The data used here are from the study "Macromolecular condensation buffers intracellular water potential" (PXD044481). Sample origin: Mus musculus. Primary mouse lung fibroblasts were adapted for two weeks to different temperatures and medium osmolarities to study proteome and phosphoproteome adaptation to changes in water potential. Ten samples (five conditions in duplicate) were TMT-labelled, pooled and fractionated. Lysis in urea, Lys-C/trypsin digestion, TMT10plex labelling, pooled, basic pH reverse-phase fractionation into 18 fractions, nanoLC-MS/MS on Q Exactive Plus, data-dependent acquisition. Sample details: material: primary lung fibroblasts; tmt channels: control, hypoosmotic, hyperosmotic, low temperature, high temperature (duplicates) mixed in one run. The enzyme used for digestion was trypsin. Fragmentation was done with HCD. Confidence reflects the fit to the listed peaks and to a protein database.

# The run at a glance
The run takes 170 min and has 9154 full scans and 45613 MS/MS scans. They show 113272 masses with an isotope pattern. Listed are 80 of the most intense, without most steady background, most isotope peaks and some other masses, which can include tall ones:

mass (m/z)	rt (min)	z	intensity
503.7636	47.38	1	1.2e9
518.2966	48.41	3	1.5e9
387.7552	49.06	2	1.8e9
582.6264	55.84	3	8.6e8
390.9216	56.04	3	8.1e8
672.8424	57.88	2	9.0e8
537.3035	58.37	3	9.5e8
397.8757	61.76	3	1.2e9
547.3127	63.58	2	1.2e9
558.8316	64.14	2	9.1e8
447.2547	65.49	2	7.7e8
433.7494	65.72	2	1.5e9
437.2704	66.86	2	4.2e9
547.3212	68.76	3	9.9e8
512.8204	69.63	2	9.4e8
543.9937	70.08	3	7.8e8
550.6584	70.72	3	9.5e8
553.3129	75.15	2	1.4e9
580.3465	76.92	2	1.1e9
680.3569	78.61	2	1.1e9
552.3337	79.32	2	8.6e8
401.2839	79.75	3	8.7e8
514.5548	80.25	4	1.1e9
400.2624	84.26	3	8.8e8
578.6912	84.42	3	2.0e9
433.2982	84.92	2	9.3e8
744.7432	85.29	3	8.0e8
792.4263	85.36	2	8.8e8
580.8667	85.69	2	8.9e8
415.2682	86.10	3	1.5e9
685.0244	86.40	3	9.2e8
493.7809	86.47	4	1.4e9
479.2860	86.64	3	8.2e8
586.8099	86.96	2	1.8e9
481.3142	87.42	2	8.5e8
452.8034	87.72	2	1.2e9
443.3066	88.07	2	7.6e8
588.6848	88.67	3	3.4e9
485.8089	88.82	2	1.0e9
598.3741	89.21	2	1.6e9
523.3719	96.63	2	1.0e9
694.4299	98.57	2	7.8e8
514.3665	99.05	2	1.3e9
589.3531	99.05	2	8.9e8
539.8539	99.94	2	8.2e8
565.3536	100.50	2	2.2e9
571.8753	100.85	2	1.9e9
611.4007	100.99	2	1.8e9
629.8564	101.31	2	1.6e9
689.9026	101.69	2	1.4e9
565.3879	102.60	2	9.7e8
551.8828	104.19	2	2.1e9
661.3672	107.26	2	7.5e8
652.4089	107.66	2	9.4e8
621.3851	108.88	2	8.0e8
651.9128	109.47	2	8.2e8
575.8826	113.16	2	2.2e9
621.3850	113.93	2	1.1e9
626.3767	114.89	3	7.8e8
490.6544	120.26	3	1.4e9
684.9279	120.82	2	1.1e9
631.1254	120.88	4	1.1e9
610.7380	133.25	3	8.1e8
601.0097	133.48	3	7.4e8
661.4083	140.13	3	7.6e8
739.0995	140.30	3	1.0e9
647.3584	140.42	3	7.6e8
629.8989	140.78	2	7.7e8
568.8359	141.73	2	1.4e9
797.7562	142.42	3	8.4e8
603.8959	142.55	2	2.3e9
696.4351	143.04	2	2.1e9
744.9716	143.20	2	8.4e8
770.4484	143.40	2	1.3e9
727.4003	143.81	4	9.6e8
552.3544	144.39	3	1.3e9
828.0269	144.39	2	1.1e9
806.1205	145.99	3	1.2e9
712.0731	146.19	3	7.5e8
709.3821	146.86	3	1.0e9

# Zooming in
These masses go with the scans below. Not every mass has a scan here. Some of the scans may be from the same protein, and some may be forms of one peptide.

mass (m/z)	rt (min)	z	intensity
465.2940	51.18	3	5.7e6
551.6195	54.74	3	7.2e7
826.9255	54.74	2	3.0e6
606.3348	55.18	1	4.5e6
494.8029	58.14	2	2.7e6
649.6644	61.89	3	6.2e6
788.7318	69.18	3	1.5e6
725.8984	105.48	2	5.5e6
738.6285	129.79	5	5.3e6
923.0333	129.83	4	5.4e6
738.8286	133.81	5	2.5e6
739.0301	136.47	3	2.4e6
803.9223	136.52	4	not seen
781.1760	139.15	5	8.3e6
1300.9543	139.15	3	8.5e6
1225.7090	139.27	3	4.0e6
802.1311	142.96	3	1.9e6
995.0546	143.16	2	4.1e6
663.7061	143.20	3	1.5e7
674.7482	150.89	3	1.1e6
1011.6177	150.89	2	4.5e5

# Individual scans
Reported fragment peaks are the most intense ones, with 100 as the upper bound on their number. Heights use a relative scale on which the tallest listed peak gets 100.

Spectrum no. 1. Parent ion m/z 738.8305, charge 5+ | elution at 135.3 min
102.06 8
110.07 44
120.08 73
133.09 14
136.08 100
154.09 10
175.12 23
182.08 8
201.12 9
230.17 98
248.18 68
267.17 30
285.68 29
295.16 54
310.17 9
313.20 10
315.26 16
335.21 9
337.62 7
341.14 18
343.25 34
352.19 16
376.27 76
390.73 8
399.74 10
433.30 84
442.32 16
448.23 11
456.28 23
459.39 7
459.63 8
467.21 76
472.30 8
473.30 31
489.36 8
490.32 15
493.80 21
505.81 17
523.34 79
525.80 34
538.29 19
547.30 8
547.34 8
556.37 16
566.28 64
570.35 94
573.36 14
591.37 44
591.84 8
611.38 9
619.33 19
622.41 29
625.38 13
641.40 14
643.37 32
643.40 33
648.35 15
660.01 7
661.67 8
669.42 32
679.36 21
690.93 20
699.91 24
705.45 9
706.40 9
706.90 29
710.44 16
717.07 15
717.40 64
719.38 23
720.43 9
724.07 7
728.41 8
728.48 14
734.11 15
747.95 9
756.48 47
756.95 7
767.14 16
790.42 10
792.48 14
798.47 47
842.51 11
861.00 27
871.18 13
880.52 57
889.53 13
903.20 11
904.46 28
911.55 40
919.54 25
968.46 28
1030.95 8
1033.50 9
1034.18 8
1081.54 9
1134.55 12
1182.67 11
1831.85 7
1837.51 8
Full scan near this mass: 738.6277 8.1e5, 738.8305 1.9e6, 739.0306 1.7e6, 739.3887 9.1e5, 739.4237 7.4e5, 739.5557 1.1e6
Plausible peptides:
1. [TMT6plex]-LVNSLYPEGSK[TMT6plex]PVK[TMT6plex]VPENPPSM[Oxidation]VFK[TMT6plex] with an M+1 precursor (likely, 65%)
2. [TMT6plex]-LVNSLYPEGSK[TMT6plex]PVK[TMT6plex]VPENP[Oxidation]PSMVFK[TMT6plex] with an M+1 precursor (unlikely, 10%)
3. [TMT6plex]-LVNSLYPEGSK[TMT6plex]PVK[TMT6plex]VPENPP[Oxidation]SMVFK[TMT6plex] with an M+1 precursor (unlikely, 10%)
Positional isomers that this scan does not fully resolve.
Fragment matches, taking the likeliest candidate:
376.27: y(1)
523.34: y(2)
622.41: y(3)
525.80: y(7)++
343.25: b(1)
442.32: b(2)
556.37: b(3)
643.40: b(4)
756.48: b(5)
919.54: b(6)
734.11: b(14)+++
767.14: b(15)+++
842.51: b(17)+++
880.52: b(18)+++
705.45: y(4)-CH4SO
792.48: y(5)-CH4SO
889.53: y(6)-CH4SO
493.80: y(7)-CH4SO++
625.38: b(4)-H2O
315.26: a(1)
728.48: a(5)
341.14: internal-PEN
728.41: internal-PEGSK[TMT6plex]
102.06: immonium E
120.08: immonium F
136.08: immonium Y
230.17: cleaved tag

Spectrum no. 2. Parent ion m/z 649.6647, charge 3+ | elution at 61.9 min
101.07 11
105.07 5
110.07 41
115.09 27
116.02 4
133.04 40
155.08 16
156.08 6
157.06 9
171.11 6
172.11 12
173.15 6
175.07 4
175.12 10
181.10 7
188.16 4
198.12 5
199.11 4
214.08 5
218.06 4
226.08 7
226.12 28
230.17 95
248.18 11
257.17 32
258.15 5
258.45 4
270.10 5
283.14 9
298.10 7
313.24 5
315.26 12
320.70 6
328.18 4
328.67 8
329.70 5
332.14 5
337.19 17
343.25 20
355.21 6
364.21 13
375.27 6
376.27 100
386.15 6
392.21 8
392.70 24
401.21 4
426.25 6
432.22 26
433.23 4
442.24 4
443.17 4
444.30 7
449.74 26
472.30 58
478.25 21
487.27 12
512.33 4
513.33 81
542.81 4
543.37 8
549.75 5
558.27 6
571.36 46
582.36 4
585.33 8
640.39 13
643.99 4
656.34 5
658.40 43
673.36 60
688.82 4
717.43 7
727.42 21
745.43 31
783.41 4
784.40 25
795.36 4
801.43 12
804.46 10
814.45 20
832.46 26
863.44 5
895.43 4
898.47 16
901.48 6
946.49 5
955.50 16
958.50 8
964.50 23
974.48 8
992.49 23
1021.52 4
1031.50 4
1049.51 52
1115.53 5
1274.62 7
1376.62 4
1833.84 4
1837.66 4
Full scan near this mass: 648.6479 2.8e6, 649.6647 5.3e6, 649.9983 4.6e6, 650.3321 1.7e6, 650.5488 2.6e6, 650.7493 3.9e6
Plausible peptides:
1. [TMT6plex]-LEVSSSC[Carbamidomethyl]GPQC[Carbamidomethyl]HK[TMT6plex] (confident, 99%)
Fragment matches:
376.27: y(1)
513.33: y(2)
257.17: y(2)++
673.36: y(3)
337.19: y(3)++
801.43: y(4)
401.21: y(4)++
898.47: y(5)
449.74: y(5)++
955.50: y(6)
478.25: y(6)++
1115.53: y(7)
558.27: y(7)++
1376.62: y(10)
688.82: y(10)++
343.25: b(1)
472.30: b(2)
571.36: b(3)
658.40: b(4)
745.43: b(5)
832.46: b(6)
992.49: b(7)
1049.51: b(8)
1274.62: b(10)
656.34: y(3)-NH3
328.67: y(3)-NH3++
783.41: y(4)-H2O
784.40: y(4)-NH3
392.70: y(4)-NH3++
549.75: y(7)-NH3++
640.39: b(4)-H2O
727.42: b(5)-H2O
814.45: b(6)-H2O
974.48: b(7)-H2O
1031.50: b(8)-H2O
315.26: a(1)
444.30: a(2)
543.37: a(3)
717.43: a(5)
804.46: a(6)
964.50: a(7)
1021.52: a(8)
643.99: parent-NH3+++
155.08: internal-GP
157.06: internal-SS-H2O
175.07: internal-SS
198.12: internal-PQ-CO
218.06: internal-C[Carbamidomethyl]G
226.12: internal-PQ
270.10: internal-C[Carbamidomethyl]H-CO
283.14: internal-GPQ
298.10: internal-C[Carbamidomethyl]H
386.15: internal-PQC[Carbamidomethyl]
443.17: internal-C[Carbamidomethyl]GPQ
101.07: immonium Q
110.07: immonium H
133.04: immonium C(cam)
230.17: cleaved tag

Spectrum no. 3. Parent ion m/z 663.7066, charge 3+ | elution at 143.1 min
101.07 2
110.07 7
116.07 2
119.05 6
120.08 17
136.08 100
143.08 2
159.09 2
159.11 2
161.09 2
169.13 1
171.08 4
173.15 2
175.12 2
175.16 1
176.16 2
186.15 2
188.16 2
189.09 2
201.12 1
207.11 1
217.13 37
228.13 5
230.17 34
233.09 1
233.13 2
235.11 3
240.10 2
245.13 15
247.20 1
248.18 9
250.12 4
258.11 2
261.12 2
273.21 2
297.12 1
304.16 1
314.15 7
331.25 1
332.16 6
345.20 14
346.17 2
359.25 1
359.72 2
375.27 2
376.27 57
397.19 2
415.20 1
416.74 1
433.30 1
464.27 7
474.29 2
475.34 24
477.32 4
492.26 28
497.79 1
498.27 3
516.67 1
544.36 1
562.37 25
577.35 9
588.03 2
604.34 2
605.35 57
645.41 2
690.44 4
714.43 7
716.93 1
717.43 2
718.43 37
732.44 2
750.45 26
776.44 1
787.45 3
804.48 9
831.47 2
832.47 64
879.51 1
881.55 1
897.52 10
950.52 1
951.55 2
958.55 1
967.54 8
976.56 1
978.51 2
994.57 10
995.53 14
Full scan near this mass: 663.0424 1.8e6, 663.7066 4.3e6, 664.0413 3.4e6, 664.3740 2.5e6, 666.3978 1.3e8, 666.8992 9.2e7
Plausible peptides:
1. [TMT6plex]-DFLLNYPFSTSVK[TMT6plex] (confident, 99%)
Fragment matches:
376.27: y(1)
475.34: y(2)
562.37: y(3)
750.45: y(5)
897.52: y(6)
994.57: y(7)
497.79: y(7)++
345.20: b(1)
492.26: b(2)
605.35: b(3)
718.43: b(4)
832.47: b(5)
995.53: b(6)
359.25: y(1)-NH3
544.36: y(3)-H2O
645.41: y(4)-H2O
732.44: y(5)-H2O
879.51: y(6)-H2O
976.56: y(7)-H2O
978.51: b(6)-NH3
464.27: a(2)
577.35: a(3)
690.44: a(4)
804.48: a(5)
967.54: a(6)
161.09: internal-ST-CO
171.08: internal-ST-H2O
189.09: internal-ST
207.11: internal-FS-CO
217.13: internal-PF-CO
228.13: internal-LN
233.13: internal-YP-CO
235.11: internal-FS
245.13: internal-PF
261.12: internal-YP
314.15: internal-PFS-H2O
332.16: internal-PFS
120.08: immonium F
136.08: immonium Y
230.17: cleaved tag

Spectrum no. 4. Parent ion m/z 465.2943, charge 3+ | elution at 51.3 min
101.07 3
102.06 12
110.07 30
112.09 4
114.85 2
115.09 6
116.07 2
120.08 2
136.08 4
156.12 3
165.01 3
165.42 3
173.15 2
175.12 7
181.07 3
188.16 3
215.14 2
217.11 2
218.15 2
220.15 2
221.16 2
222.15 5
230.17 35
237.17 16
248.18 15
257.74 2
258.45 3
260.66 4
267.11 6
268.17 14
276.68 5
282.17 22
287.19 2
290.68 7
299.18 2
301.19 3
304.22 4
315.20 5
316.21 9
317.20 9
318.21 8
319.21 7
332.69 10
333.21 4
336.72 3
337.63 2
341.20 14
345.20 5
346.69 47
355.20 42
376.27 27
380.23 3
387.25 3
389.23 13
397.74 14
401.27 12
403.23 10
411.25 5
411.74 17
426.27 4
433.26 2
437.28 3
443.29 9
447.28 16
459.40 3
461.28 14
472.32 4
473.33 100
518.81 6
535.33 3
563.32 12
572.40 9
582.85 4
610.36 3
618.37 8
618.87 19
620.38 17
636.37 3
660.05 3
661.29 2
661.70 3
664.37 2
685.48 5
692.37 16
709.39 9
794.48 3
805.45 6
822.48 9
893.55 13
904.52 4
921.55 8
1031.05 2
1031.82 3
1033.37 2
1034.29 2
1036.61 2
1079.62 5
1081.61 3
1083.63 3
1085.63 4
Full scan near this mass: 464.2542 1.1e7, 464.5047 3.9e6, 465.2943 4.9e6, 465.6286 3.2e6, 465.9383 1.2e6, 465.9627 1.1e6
Plausible peptides:
1. [TMT6plex]-GRHEIVPK[TMT6plex] (confident, 99%)
Fragment matches:
376.27: y(1)
473.33: y(2)
237.17: y(2)++
572.40: y(3)
685.48: y(4)
287.19: b(1)
443.29: b(2)
222.15: b(2)++
290.68: b(3)++
709.39: b(4)
355.20: b(4)++
822.48: b(5)
411.74: b(5)++
921.55: b(6)
461.28: b(6)++
426.27: b(2)-NH3
563.32: b(3)-NH3
282.17: b(3)-NH3++
692.37: b(4)-NH3
346.69: b(4)-NH3++
805.45: b(5)-NH3
403.23: b(5)-NH3++
904.52: b(6)-NH3
794.48: a(5)
893.55: a(6)
267.11: internal-HE
102.06: immonium E
110.07: immonium H
112.09: immonium R-NH3
230.17: cleaved tag

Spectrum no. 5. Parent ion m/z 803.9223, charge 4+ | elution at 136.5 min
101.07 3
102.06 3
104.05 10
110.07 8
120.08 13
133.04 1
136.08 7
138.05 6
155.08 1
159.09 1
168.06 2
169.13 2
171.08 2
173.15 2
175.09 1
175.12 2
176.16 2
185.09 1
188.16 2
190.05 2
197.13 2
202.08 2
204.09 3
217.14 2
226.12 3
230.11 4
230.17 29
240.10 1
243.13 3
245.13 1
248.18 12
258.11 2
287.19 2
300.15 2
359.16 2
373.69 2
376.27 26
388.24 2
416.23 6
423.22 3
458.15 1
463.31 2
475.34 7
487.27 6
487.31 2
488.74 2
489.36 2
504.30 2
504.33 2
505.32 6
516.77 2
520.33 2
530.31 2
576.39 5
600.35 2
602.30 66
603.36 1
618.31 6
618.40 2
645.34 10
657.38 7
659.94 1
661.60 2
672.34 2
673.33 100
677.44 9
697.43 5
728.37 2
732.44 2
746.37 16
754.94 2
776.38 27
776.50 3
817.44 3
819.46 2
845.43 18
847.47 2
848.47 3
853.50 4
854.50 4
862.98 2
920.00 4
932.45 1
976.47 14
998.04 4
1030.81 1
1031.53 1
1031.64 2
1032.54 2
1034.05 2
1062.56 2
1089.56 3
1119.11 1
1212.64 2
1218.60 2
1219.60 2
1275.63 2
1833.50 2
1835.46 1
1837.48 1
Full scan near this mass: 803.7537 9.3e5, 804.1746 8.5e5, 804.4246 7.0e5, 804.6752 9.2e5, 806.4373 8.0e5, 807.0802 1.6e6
Plausible peptides:
1. [TMT6plex]-WSDQVMLEGVNSEDK[TMT6plex]EMVTTVK[TMT6plex] (confident, 99%)
Fragment matches:
376.27: y(1)
475.34: y(2)
576.39: y(3)
677.44: y(4)
776.50: y(5)
697.43: y(8)++
754.94: y(9)++
819.46: y(10)++
862.98: y(11)++
920.00: y(12)++
998.04: y(14)++
1062.56: y(15)++
1119.11: y(16)++
618.31: b(3)
746.37: b(4)
845.43: b(5)
976.47: b(6)
1089.56: b(7)
1218.60: b(8)
1275.63: b(9)
817.44: a(5)
300.15: internal-LEG
101.07: immonium Q
102.06: immonium E
104.05: immonium M
159.09: immonium W
230.17: cleaved tag
1219.60: b(8) isotope

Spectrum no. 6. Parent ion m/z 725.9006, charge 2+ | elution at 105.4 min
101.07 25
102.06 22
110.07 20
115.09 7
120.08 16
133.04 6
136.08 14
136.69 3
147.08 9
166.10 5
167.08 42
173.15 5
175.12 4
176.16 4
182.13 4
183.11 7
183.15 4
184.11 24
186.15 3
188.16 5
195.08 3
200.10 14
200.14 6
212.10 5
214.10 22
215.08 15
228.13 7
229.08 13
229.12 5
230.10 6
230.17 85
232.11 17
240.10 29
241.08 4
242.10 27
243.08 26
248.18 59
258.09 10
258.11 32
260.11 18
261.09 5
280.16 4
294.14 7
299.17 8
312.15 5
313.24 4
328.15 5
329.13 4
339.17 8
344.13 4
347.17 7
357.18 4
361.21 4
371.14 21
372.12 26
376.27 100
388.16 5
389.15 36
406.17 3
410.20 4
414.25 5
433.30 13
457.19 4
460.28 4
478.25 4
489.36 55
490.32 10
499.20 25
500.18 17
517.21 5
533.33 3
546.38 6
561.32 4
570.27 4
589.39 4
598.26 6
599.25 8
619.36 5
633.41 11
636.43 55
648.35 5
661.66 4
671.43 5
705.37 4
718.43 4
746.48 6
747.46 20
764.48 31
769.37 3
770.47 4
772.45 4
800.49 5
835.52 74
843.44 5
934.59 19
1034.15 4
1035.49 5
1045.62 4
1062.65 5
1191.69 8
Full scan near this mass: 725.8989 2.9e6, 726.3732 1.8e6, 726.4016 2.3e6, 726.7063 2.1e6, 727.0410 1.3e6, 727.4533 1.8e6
Plausible peptides:
1. QMEQVAQFLK[TMT6plex] (confident, 99%)
Fragment matches:
376.27: y(1)
489.36: y(2)
636.43: y(3)
764.48: y(4)
835.52: y(5)
934.59: y(6)
1062.65: y(7)
1191.69: y(8)
260.11: b(2)
389.15: b(3)
517.21: b(4)
746.48: y(4)-H2O
747.46: y(4)-NH3
1045.62: y(7)-NH3
242.10: b(2)-H2O
243.08: b(2)-NH3
371.14: b(3)-H2O
372.12: b(3)-NH3
499.20: b(4)-H2O
500.18: b(4)-NH3
598.26: b(5)-H2O
599.25: b(5)-NH3
101.07: a(1)
232.11: a(2)
200.10: internal-AQ
200.14: internal-QV-CO
228.13: internal-QV
240.10: internal-EQ-H2O
258.11: internal-EQ
261.09: internal-ME
299.17: internal-QVA
339.17: internal-EQV-H2O
347.17: internal-AQF
357.18: internal-EQV
102.06: immonium E
120.08: immonium F
230.17: cleaved tag

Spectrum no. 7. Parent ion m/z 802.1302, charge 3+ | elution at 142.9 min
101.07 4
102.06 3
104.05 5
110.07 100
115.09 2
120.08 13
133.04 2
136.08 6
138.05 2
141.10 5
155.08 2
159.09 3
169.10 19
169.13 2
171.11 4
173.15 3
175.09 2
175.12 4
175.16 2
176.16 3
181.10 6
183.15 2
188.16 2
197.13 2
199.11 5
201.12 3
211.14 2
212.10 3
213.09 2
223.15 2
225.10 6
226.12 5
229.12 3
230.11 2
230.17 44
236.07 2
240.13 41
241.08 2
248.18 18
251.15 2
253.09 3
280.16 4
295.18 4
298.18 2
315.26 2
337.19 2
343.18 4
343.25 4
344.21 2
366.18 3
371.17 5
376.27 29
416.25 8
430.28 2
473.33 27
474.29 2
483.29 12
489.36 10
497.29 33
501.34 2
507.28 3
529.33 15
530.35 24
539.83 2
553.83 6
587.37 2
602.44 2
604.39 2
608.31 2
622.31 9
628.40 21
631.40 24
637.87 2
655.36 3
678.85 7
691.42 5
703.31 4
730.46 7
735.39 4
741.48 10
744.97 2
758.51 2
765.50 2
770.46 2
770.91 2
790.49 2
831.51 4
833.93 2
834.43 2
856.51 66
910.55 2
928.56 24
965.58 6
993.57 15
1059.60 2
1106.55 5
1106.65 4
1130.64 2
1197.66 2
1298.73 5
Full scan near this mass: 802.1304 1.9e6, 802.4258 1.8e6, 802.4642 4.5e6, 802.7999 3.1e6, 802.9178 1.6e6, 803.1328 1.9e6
Plausible peptides:
1. [TMT6plex]-WLVIDHIPAAMPTVTGPK[TMT6plex] (confident, 99%)
Fragment matches:
376.27: y(1)
473.33: y(2)
530.35: y(3)
631.40: y(4)
730.46: y(5)
831.51: y(6)
928.56: y(7)
1059.60: y(8)
1130.64: y(9)
1298.73: y(11)
416.25: b(1)
529.33: b(2)
628.40: b(3)
741.48: b(4)
856.51: b(5)
993.57: b(6)
497.29: b(6)++
1106.65: b(7)
553.83: b(7)++
637.87: b(9)++
910.55: y(7)-H2O
501.34: a(2)
965.58: a(6)
141.10: internal-PA-CO
155.08: internal-GP
169.10: internal-PA
171.11: internal-PT-CO
181.10: internal-PT-H2O
183.15: internal-IP-CO
199.11: internal-PT
201.12: internal-TV
211.14: internal-IP
223.15: internal-HI-CO
225.10: internal-DH-CO
229.12: internal-ID
240.13: internal-PAA
251.15: internal-HI
253.09: internal-DH
280.16: internal-PTV-H2O
298.18: internal-PTV
366.18: internal-IDH
371.17: internal-PAAM
104.05: immonium M
110.07: immonium H
159.09: immonium W
230.17: cleaved tag

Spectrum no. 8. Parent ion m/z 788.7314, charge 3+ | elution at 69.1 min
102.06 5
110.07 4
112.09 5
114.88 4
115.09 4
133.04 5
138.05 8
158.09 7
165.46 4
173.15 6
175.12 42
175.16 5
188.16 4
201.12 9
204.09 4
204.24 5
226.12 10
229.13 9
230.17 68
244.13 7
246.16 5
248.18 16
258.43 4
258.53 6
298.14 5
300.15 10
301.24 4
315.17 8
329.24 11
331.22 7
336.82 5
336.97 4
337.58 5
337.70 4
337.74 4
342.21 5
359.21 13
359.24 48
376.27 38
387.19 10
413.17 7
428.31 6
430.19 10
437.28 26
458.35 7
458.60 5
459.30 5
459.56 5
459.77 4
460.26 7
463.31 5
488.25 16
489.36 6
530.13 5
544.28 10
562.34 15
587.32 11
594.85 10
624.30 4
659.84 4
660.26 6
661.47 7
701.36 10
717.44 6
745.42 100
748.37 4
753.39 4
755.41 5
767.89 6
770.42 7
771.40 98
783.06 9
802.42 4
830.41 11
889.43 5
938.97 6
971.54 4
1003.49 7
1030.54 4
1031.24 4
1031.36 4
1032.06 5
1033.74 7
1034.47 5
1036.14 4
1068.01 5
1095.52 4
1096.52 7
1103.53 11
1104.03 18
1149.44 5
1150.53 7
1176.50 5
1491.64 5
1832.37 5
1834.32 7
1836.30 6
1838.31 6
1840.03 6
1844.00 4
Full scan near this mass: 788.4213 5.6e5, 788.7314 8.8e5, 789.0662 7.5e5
Plausible peptides:
1. [TMT6plex]-EEVNEC[Carbamidomethyl]GESLDRNNLK[TMT6plex] (confident, 99%)
Fragment matches:
376.27: y(1)
489.36: y(2)
717.44: y(4)
437.28: y(5)++
594.85: y(8)++
767.89: y(11)++
889.43: y(13)++
938.97: y(14)++
1003.49: y(15)++
359.21: b(1)
488.25: b(2)
587.32: b(3)
701.36: b(4)
830.41: b(5)
1176.50: b(8)
1491.64: b(11)
971.54: y(6)-NH3
331.22: a(1)
460.26: a(2)
802.42: a(5)
783.06: parent-NH3+++
387.19: internal-GESL
102.06: immonium E
112.09: immonium R-NH3
133.04: immonium C(cam)
230.17: cleaved tag

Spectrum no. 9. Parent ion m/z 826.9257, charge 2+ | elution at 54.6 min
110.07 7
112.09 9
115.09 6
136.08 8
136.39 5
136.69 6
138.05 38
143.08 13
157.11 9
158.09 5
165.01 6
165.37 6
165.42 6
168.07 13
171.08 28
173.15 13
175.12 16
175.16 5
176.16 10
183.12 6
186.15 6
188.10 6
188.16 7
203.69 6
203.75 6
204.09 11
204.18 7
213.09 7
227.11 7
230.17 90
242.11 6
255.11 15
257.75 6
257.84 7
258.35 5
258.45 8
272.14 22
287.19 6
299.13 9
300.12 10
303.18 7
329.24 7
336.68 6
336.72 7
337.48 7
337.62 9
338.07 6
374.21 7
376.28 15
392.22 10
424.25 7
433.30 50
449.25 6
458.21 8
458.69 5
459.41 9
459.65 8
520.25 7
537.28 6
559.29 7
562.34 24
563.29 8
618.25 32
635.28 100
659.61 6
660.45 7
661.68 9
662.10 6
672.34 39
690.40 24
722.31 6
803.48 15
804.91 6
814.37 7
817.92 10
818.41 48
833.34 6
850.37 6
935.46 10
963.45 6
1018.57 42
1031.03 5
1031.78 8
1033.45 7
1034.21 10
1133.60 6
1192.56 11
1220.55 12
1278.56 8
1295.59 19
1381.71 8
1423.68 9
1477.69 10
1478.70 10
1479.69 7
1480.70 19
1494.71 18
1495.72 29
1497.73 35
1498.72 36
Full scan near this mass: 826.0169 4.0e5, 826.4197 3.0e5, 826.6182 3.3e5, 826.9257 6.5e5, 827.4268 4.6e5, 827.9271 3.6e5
Plausible peptides:
1. RDFTDSQLQEGK[TMT6plex] (confident, 99%)
Fragment matches:
376.28: y(1)
433.30: y(2)
562.34: y(3)
690.40: y(4)
803.48: y(5)
1018.57: y(7)
1133.60: y(8)
1381.71: y(10)
272.14: b(2)
520.25: b(4)
635.28: b(5)
722.31: b(6)
850.37: b(7)
963.45: b(8)
1220.55: b(10)
255.11: b(2)-NH3
618.25: b(5)-NH3
833.34: b(7)-NH3
935.46: a(8)
1192.56: a(10)
817.92: parent-H2O++
818.41: parent-NH3++
112.09: immonium R-NH3
230.17: cleaved tag

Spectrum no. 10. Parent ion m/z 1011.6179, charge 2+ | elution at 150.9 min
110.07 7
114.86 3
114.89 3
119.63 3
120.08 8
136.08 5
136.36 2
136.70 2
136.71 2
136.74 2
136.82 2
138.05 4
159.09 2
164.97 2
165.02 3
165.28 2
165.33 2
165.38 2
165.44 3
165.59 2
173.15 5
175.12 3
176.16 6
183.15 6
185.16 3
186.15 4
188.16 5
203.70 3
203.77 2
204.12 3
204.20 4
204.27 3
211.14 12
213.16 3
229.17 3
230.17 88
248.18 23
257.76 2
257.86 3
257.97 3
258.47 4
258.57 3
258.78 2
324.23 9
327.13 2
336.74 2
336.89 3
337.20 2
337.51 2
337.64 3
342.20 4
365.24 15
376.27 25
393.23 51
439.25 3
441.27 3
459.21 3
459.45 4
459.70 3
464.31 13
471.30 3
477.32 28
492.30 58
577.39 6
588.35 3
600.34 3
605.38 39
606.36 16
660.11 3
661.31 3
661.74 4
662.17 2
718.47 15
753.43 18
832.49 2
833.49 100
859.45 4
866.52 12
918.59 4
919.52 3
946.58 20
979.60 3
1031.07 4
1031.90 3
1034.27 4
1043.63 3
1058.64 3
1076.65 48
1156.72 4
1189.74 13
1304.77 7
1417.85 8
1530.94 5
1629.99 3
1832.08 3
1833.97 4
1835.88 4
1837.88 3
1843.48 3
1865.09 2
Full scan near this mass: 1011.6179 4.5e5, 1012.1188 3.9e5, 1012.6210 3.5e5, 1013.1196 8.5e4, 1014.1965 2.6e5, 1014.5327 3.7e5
Plausible peptides:
1. [TMT6plex]-YVILDIPLLFETK[TMT6plex] (confident, 99%)
Fragment matches:
376.27: y(1)
477.32: y(2)
606.36: y(3)
753.43: y(4)
866.52: y(5)
979.60: y(6)
1076.65: y(7)
1189.74: y(8)
1304.77: y(9)
1417.85: y(10)
1530.94: y(11)
1629.99: y(12)
393.23: b(1)
492.30: b(2)
605.38: b(3)
718.47: b(4)
833.49: b(5)
946.58: b(6)
1043.63: b(7)
1156.72: b(8)
588.35: y(3)-H2O
1058.64: y(7)-H2O
365.24: a(1)
464.31: a(2)
577.39: a(3)
183.15: internal-IP-CO
185.16: internal-VI-CO
211.14: internal-IP
213.16: internal-VI
324.23: internal-IPL
342.20: internal-ILD
439.25: internal-LDIP
441.27: internal-VILD
471.30: internal-PLLF
600.34: internal-PLLFE
120.08: immonium F
136.08: immonium Y
230.17: cleaved tag

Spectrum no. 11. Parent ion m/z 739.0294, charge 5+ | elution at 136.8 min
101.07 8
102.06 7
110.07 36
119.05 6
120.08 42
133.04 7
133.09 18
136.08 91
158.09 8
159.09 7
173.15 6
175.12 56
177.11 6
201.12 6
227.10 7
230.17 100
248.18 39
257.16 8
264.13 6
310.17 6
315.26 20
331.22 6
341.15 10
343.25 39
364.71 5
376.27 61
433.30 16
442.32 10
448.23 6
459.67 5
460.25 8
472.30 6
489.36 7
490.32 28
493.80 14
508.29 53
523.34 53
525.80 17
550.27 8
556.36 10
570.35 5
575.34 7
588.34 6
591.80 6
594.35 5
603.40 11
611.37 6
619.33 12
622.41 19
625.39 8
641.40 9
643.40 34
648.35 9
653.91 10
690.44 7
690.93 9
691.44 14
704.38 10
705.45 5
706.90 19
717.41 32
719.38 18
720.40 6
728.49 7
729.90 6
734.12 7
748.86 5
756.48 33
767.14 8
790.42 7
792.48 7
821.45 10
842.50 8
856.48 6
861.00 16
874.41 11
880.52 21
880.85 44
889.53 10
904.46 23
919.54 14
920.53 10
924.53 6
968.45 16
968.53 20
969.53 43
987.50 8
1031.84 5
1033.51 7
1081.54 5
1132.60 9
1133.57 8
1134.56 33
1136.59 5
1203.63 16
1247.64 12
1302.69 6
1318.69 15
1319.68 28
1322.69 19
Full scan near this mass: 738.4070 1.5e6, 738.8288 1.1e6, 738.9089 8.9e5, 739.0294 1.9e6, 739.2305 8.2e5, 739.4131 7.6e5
Plausible peptides:
1. [TMT6plex]-LVNSLYPEGSK[TMT6plex]PVK[TMT6plex]VPENPPSM[Oxidation]VFK[TMT6plex] with an M+2 precursor (probable, 85%)
2. anything else (unlikely, 15%)
Fragment matches:
376.27: y(1)
523.34: y(2)
622.41: y(3)
856.48: y(5)
525.80: y(7)++
343.25: b(1)
442.32: b(2)
556.36: b(3)
643.40: b(4)
756.48: b(5)
919.54: b(6)
734.12: b(14)+++
767.14: b(15)+++
842.50: b(17)+++
880.52: b(18)+++
705.45: y(4)-CH4SO
792.48: y(5)-CH4SO
889.53: y(6)-CH4SO
493.80: y(7)-CH4SO++
625.39: b(4)-H2O
315.26: a(1)
728.49: a(5)
341.15: internal-PEN
102.06: immonium E
120.08: immonium F
136.08: immonium Y
230.17: cleaved tag
880.85: b(18)+++ isotope

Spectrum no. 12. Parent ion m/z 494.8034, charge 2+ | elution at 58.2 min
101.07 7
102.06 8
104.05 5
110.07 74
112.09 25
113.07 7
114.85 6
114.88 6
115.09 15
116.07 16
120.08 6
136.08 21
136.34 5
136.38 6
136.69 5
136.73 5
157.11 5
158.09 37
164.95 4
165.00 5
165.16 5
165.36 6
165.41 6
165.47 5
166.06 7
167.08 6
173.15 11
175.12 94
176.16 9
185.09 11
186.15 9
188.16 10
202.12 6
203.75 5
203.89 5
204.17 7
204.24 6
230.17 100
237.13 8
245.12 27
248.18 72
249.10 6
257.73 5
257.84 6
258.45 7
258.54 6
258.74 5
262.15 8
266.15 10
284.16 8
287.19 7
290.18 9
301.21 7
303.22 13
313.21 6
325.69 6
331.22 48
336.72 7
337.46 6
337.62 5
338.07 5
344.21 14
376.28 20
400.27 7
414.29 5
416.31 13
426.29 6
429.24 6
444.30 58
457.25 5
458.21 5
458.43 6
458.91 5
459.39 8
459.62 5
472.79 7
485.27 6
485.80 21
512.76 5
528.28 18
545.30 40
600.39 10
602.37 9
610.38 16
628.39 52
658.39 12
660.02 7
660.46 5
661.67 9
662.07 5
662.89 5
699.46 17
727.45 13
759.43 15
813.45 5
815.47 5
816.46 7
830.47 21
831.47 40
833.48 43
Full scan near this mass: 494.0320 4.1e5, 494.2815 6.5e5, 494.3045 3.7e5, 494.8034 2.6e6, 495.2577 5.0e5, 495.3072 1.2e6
Plausible peptides:
1. [TMT6plex]-TLPSVSR (probable, 95%)
Fragment matches:
175.12: y(1)
262.15: y(2)
545.30: y(5)
658.39: y(6)
331.22: b(1)
444.30: b(2)
628.39: b(4)
727.45: b(5)
157.11: y(1)-H2O
158.09: y(1)-NH3
245.12: y(2)-NH3
528.28: y(5)-NH3
426.29: b(2)-H2O
610.38: b(4)-H2O
303.22: a(1)
416.31: a(2)
600.39: a(4)
699.46: a(5)
485.80: parent-H2O++
266.15: internal-PSV-H2O
284.16: internal-PSV
112.09: immonium R-NH3
230.17: cleaved tag

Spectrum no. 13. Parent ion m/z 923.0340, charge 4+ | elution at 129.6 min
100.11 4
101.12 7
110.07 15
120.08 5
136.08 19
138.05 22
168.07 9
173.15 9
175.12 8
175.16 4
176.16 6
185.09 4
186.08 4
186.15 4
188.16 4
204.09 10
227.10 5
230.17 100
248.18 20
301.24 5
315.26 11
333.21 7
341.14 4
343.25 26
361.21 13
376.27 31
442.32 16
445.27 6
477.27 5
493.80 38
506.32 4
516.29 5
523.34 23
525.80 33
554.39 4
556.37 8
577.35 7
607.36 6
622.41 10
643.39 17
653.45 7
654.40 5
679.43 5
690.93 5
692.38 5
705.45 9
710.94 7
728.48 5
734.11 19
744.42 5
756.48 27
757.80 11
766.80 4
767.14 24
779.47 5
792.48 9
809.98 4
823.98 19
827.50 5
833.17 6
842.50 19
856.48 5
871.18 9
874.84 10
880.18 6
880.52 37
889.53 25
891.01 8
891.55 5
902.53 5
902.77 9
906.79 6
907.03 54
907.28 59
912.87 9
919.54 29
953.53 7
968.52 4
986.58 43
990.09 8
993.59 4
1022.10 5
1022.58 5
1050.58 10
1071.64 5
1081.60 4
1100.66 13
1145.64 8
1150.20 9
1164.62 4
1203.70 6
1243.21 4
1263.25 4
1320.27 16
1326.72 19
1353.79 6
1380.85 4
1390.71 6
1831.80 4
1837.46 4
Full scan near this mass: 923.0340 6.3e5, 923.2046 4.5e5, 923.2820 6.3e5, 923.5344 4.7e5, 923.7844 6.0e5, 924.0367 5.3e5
Plausible peptides:
1. [TMT6plex]-LVNSLYPEGSK[TMT6plex]PVK[TMT6plex]VPENPPSM[Oxidation]VFK[TMT6plex] (confident, 99%)
Fragment matches:
376.27: y(1)
523.34: y(2)
622.41: y(3)
856.48: y(5)
953.53: y(6)
477.27: y(6)++
1050.58: y(7)
525.80: y(7)++
1164.62: y(8)
1390.71: y(10)
343.25: b(1)
442.32: b(2)
556.37: b(3)
643.39: b(4)
756.48: b(5)
919.54: b(6)
1145.64: b(8)
823.98: b(11)++
1100.66: b(14)++
734.11: b(14)+++
1150.20: b(15)++
767.14: b(15)+++
1263.25: b(17)++
842.50: b(17)+++
1320.27: b(18)++
880.52: b(18)+++
912.87: b(19)+++
705.45: y(4)-CH4SO
792.48: y(5)-CH4SO
889.53: y(6)-CH4SO
445.27: y(6)-CH4SO++
986.58: y(7)-CH4SO
493.80: y(7)-CH4SO++
1326.72: y(10)-CH4SO
315.26: a(1)
728.48: a(5)
891.55: a(6)
907.03: parent-CH4SO++++
341.14: internal-PEN
554.39: internal-K[TMT6plex]PV
653.45: internal-PVK[TMT6plex]V
120.08: immonium F
136.08: immonium Y
230.17: cleaved tag
907.28: parent-CH4SO++++ isotope

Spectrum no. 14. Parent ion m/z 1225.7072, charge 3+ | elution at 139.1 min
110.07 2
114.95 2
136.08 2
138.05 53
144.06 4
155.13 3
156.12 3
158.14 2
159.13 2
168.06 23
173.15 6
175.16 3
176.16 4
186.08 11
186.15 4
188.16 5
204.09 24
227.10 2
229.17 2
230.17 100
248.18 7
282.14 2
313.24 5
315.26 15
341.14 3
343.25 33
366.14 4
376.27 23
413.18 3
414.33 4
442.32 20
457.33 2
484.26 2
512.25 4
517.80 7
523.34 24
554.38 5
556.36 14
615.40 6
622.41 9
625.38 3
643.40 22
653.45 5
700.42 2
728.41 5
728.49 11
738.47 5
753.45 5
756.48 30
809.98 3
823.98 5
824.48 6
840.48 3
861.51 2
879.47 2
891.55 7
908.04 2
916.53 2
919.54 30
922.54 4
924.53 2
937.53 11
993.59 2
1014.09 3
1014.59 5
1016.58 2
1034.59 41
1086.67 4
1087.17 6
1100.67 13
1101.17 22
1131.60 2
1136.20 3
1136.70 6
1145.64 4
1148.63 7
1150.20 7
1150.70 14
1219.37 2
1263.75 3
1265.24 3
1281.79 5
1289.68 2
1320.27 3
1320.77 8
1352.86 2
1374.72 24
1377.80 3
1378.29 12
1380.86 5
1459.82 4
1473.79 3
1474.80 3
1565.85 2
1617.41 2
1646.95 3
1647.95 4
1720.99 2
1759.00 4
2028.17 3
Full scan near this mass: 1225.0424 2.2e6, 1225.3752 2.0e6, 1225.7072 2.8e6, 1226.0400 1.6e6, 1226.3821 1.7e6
Plausible peptides:
1. [TMT6plex]-LVNSLYPEGSK[TMT6plex]PVK[TMT6plex]VPENPPSMVFK[TMT6plex] with an M+2 precursor (confident, 98%)
Fragment matches:
376.27: y(1)
523.34: y(2)
622.41: y(3)
753.45: y(4)
840.48: y(5)
937.53: y(6)
1034.59: y(7)
517.80: y(7)++
1148.63: y(8)
1374.72: y(10)
1473.79: y(11)
1014.09: y(14)++
1377.80: y(19)++
343.25: b(1)
442.32: b(2)
556.36: b(3)
643.40: b(4)
756.48: b(5)
919.54: b(6)
1145.64: b(8)
1289.68: b(10)
1646.95: b(11)
823.98: b(11)++
1100.67: b(14)++
1150.20: b(15)++
1320.27: b(18)++
1131.60: y(8)-NH3
625.38: b(4)-H2O
738.47: b(5)-H2O
315.26: a(1)
414.33: a(2)
615.40: a(4)
728.49: a(5)
891.55: a(6)
1219.37: parent-NH3+++
227.10: internal-PE
282.14: internal-PPS
341.14: internal-PEN
413.18: internal-PPSM
457.33: internal-VK[TMT6plex]
512.25: internal-PPSMV
554.38: internal-K[TMT6plex]PV
653.45: internal-PVK[TMT6plex]V
728.41: internal-PEGSK[TMT6plex]
136.08: immonium Y
230.17: cleaved tag
824.48: b(11)++ isotope
1014.59: y(14)++ isotope
1101.17: b(14)++ isotope
1150.70: b(15)++ isotope
1320.77: b(18)++ isotope
1378.29: y(19)++ isotope
1474.80: y(11) isotope
1647.95: b(11) isotope

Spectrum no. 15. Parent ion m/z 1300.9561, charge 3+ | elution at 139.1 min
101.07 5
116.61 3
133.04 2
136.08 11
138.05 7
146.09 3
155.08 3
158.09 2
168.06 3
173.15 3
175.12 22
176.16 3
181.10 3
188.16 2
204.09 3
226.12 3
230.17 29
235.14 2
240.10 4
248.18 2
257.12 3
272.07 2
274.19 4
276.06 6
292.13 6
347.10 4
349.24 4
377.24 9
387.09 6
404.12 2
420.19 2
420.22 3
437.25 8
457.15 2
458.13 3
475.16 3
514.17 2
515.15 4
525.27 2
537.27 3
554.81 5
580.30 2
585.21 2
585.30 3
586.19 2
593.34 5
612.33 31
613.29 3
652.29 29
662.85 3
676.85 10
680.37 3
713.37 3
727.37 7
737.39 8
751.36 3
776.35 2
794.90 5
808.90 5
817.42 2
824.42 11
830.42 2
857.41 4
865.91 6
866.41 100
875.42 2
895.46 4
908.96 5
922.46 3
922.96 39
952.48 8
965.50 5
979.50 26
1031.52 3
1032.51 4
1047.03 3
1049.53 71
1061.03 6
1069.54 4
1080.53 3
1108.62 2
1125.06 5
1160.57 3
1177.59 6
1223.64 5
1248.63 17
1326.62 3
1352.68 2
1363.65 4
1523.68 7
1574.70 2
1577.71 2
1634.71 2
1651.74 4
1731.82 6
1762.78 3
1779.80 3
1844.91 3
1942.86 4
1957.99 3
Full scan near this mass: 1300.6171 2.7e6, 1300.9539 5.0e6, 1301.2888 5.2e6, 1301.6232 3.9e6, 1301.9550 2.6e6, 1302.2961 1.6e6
Plausible peptides:
1. [TMT6plex]-FC[Carbamidomethyl]DVK[TMT6plex]DETYDLLYQQC[Carbamidomethyl]DAQPGASGSGVYVR with an M+1 precursor (confident, 99%)
Fragment matches:
175.12: y(1)
274.19: y(2)
437.25: y(3)
593.34: y(5)
680.37: y(6)
737.39: y(7)
824.42: y(8)
895.46: y(9)
952.48: y(10)
1049.53: y(11)
525.27: y(11)++
1177.59: y(12)
1248.63: y(13)
1363.65: y(14)
1523.68: y(15)
1651.74: y(16)
1779.80: y(17)
1942.86: y(18)
377.24: b(1)
537.27: b(2)
652.29: b(3)
751.36: b(4)
1108.62: b(5)
554.81: b(5)++
1223.64: b(6)
612.33: b(6)++
1352.68: b(7)
676.85: b(7)++
727.37: b(8)++
808.90: b(9)++
1731.82: b(10)
866.41: b(10)++
1844.91: b(11)
922.96: b(11)++
1957.99: b(12)
979.50: b(12)++
1061.03: b(13)++
1125.06: b(14)++
1326.62: b(17)++
158.09: y(1)-NH3
420.22: y(3)-NH3
1031.52: y(11)-H2O
1032.51: y(11)-NH3
1160.57: y(12)-NH3
580.30: y(12)-H2O++
1634.71: y(16)-NH3
1762.78: y(17)-NH3
857.41: b(10)-H2O++
349.24: a(1)
155.08: internal-PG
226.12: internal-QP
257.12: internal-QQ
276.06: internal-C[Carbamidomethyl]D
292.13: internal-YQ
347.10: internal-C[Carbamidomethyl]DA
404.12: internal-QC[Carbamidomethyl]D
420.19: internal-YQQ
475.16: internal-QC[Carbamidomethyl]DA
101.07: immonium Q
133.04: immonium C(cam)
136.08: immonium Y
230.17: cleaved tag

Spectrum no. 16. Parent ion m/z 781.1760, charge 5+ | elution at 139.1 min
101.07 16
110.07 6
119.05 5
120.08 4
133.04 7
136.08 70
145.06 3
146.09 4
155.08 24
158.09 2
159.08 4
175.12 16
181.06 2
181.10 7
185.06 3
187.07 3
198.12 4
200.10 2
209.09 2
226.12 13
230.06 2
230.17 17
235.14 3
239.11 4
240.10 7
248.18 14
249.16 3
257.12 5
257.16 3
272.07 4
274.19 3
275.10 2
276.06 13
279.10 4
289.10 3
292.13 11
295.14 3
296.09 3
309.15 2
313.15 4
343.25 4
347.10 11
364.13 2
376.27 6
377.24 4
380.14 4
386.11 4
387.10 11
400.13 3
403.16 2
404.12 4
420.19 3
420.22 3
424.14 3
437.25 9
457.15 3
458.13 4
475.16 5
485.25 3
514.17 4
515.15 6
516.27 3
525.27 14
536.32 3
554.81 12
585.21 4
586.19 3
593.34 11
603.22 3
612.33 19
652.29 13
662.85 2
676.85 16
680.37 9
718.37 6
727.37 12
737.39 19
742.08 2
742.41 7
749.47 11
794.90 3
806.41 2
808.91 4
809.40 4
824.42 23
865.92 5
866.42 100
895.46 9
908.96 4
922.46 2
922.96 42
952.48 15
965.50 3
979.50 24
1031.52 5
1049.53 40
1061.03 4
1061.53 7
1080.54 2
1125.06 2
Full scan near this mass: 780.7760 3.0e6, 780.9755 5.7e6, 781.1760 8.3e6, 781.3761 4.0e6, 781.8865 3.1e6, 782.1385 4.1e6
Plausible peptides:
1. [TMT6plex]-FC[Carbamidomethyl]DVK[TMT6plex]DETYDLLYQQC[Carbamidomethyl]DAQPGASGSGVYVR with an M+2 precursor (probable, 85%)
2. [TMT6plex]-FC[Carbamidomethyl]DVK[TMT6plex]DETYDLLYQQC[Carbamidomethyl]DAQ[Deamidated]PGASGSGVYVR with an M+1 precursor (unlikely, 5%)
3. [TMT6plex]-FC[Carbamidomethyl]DVK[TMT6plex]DETYDLLYQQ[Deamidated]C[Carbamidomethyl]DAQPGASGSGVYVR with an M+1 precursor (unlikely, 5%)
Either deamidation, or the instrument picked a heavier isotope.
Fragment matches, taking the likeliest candidate:
175.12: y(1)
274.19: y(2)
437.25: y(3)
536.32: y(4)
593.34: y(5)
680.37: y(6)
737.39: y(7)
824.42: y(8)
895.46: y(9)
952.48: y(10)
1049.53: y(11)
525.27: y(11)++
377.24: b(1)
652.29: b(3)
554.81: b(5)++
612.33: b(6)++
676.85: b(7)++
727.37: b(8)++
808.91: b(9)++
866.42: b(10)++
922.96: b(11)++
979.50: b(12)++
1061.03: b(13)++
1125.06: b(14)++
158.09: y(1)-NH3
257.16: y(2)-NH3
420.22: y(3)-NH3
806.41: y(8)-H2O
1031.52: y(11)-H2O
516.27: y(11)-H2O++
718.37: b(8)-H2O++
145.06: internal-SG
155.08: internal-PG
159.08: internal-AS
187.07: internal-DA
198.12: internal-QP-CO
200.10: internal-AQ
226.12: internal-QP
257.12: internal-QQ
276.06: internal-C[Carbamidomethyl]D
279.10: internal-YD
289.10: internal-QC[Carbamidomethyl]
292.13: internal-YQ
313.15: internal-PGAS
347.10: internal-C[Carbamidomethyl]DA
380.14: internal-TYD
404.12: internal-QC[Carbamidomethyl]D
420.19: internal-YQQ
475.16: internal-QC[Carbamidomethyl]DA
101.07: immonium Q
120.08: immonium F
133.04: immonium C(cam)
136.08: immonium Y
230.17: cleaved tag
809.40: b(9)++ isotope
1061.53: b(13)++ isotope

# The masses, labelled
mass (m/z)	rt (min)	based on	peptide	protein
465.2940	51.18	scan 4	[TMT6plex]-GRHEIVPK[TMT6plex]	Psma3
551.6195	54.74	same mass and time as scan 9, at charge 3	RDFTDSQLQEGK[TMT6plex]	Tagln
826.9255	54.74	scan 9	RDFTDSQLQEGK[TMT6plex]	Tagln
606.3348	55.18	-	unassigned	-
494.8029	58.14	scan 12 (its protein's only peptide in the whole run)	[TMT6plex]-TLPSVSR	Gask1b (rests on one peptide)
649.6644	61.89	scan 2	[TMT6plex]-LEVSSSC[Carbamidomethyl]GPQC[Carbamidomethyl]HK[TMT6plex]	Prss23
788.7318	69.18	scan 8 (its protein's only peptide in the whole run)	[TMT6plex]-EEVNEC[Carbamidomethyl]GESLDRNNLK[TMT6plex]	Plekha1 (rests on one peptide)
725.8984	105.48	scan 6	QMEQVAQFLK[TMT6plex]	Tagln
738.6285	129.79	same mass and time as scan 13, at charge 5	[TMT6plex]-LVNSLYPEGSK[TMT6plex]PVK[TMT6plex]VPENPPSM[Oxidation]VFK[TMT6plex]	Tagln
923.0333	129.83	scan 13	[TMT6plex]-LVNSLYPEGSK[TMT6plex]PVK[TMT6plex]VPENPPSM[Oxidation]VFK[TMT6plex]	Tagln
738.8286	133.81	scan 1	[TMT6plex]-LVNSLYPEGSK[TMT6plex]PVK[TMT6plex]VPENPPSM[Oxidation]VFK[TMT6plex] with an M+1 precursor (site uncertain)	Tagln
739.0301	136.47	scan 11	[TMT6plex]-LVNSLYPEGSK[TMT6plex]PVK[TMT6plex]VPENPPSM[Oxidation]VFK[TMT6plex] with an M+2 precursor	Tagln
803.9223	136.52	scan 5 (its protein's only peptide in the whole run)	[TMT6plex]-WSDQVMLEGVNSEDK[TMT6plex]EMVTTVK[TMT6plex]	Rapgef1 (rests on one peptide)
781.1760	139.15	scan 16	[TMT6plex]-FC[Carbamidomethyl]DVK[TMT6plex]DETYDLLYQQC[Carbamidomethyl]DAQPGASGSGVYVR with an M+2 precursor	Prss23
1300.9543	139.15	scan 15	[TMT6plex]-FC[Carbamidomethyl]DVK[TMT6plex]DETYDLLYQQC[Carbamidomethyl]DAQPGASGSGVYVR with an M+1 precursor	Prss23
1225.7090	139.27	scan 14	[TMT6plex]-LVNSLYPEGSK[TMT6plex]PVK[TMT6plex]VPENPPSMVFK[TMT6plex] with an M+2 precursor	Tagln
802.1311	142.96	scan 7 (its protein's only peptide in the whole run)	[TMT6plex]-WLVIDHIPAAMPTVTGPK[TMT6plex]	Cc2d1a (rests on one peptide)
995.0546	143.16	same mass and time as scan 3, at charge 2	[TMT6plex]-DFLLNYPFSTSVK[TMT6plex]	Prss23
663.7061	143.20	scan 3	[TMT6plex]-DFLLNYPFSTSVK[TMT6plex]	Prss23
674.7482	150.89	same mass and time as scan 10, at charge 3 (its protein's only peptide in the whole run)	[TMT6plex]-YVILDIPLLFETK[TMT6plex]	Dcakd (rests on one peptide)
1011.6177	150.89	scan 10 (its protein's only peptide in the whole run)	[TMT6plex]-YVILDIPLLFETK[TMT6plex]	Dcakd (rests on one peptide)

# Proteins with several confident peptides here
- Scans 1, 6, 9, 11, 13 and 14: 3 peptides of Transgelin (Tagln, P37804). These scans cover residues 65-99 and 161-172 of its 201 residues.
- Scans 2, 3, 15 and 16: 3 peptides of Serine protease 23 (Prss23, Q9D6X6). These scans cover residues 58-70, 142-154 and 293-322 of its 382 residues.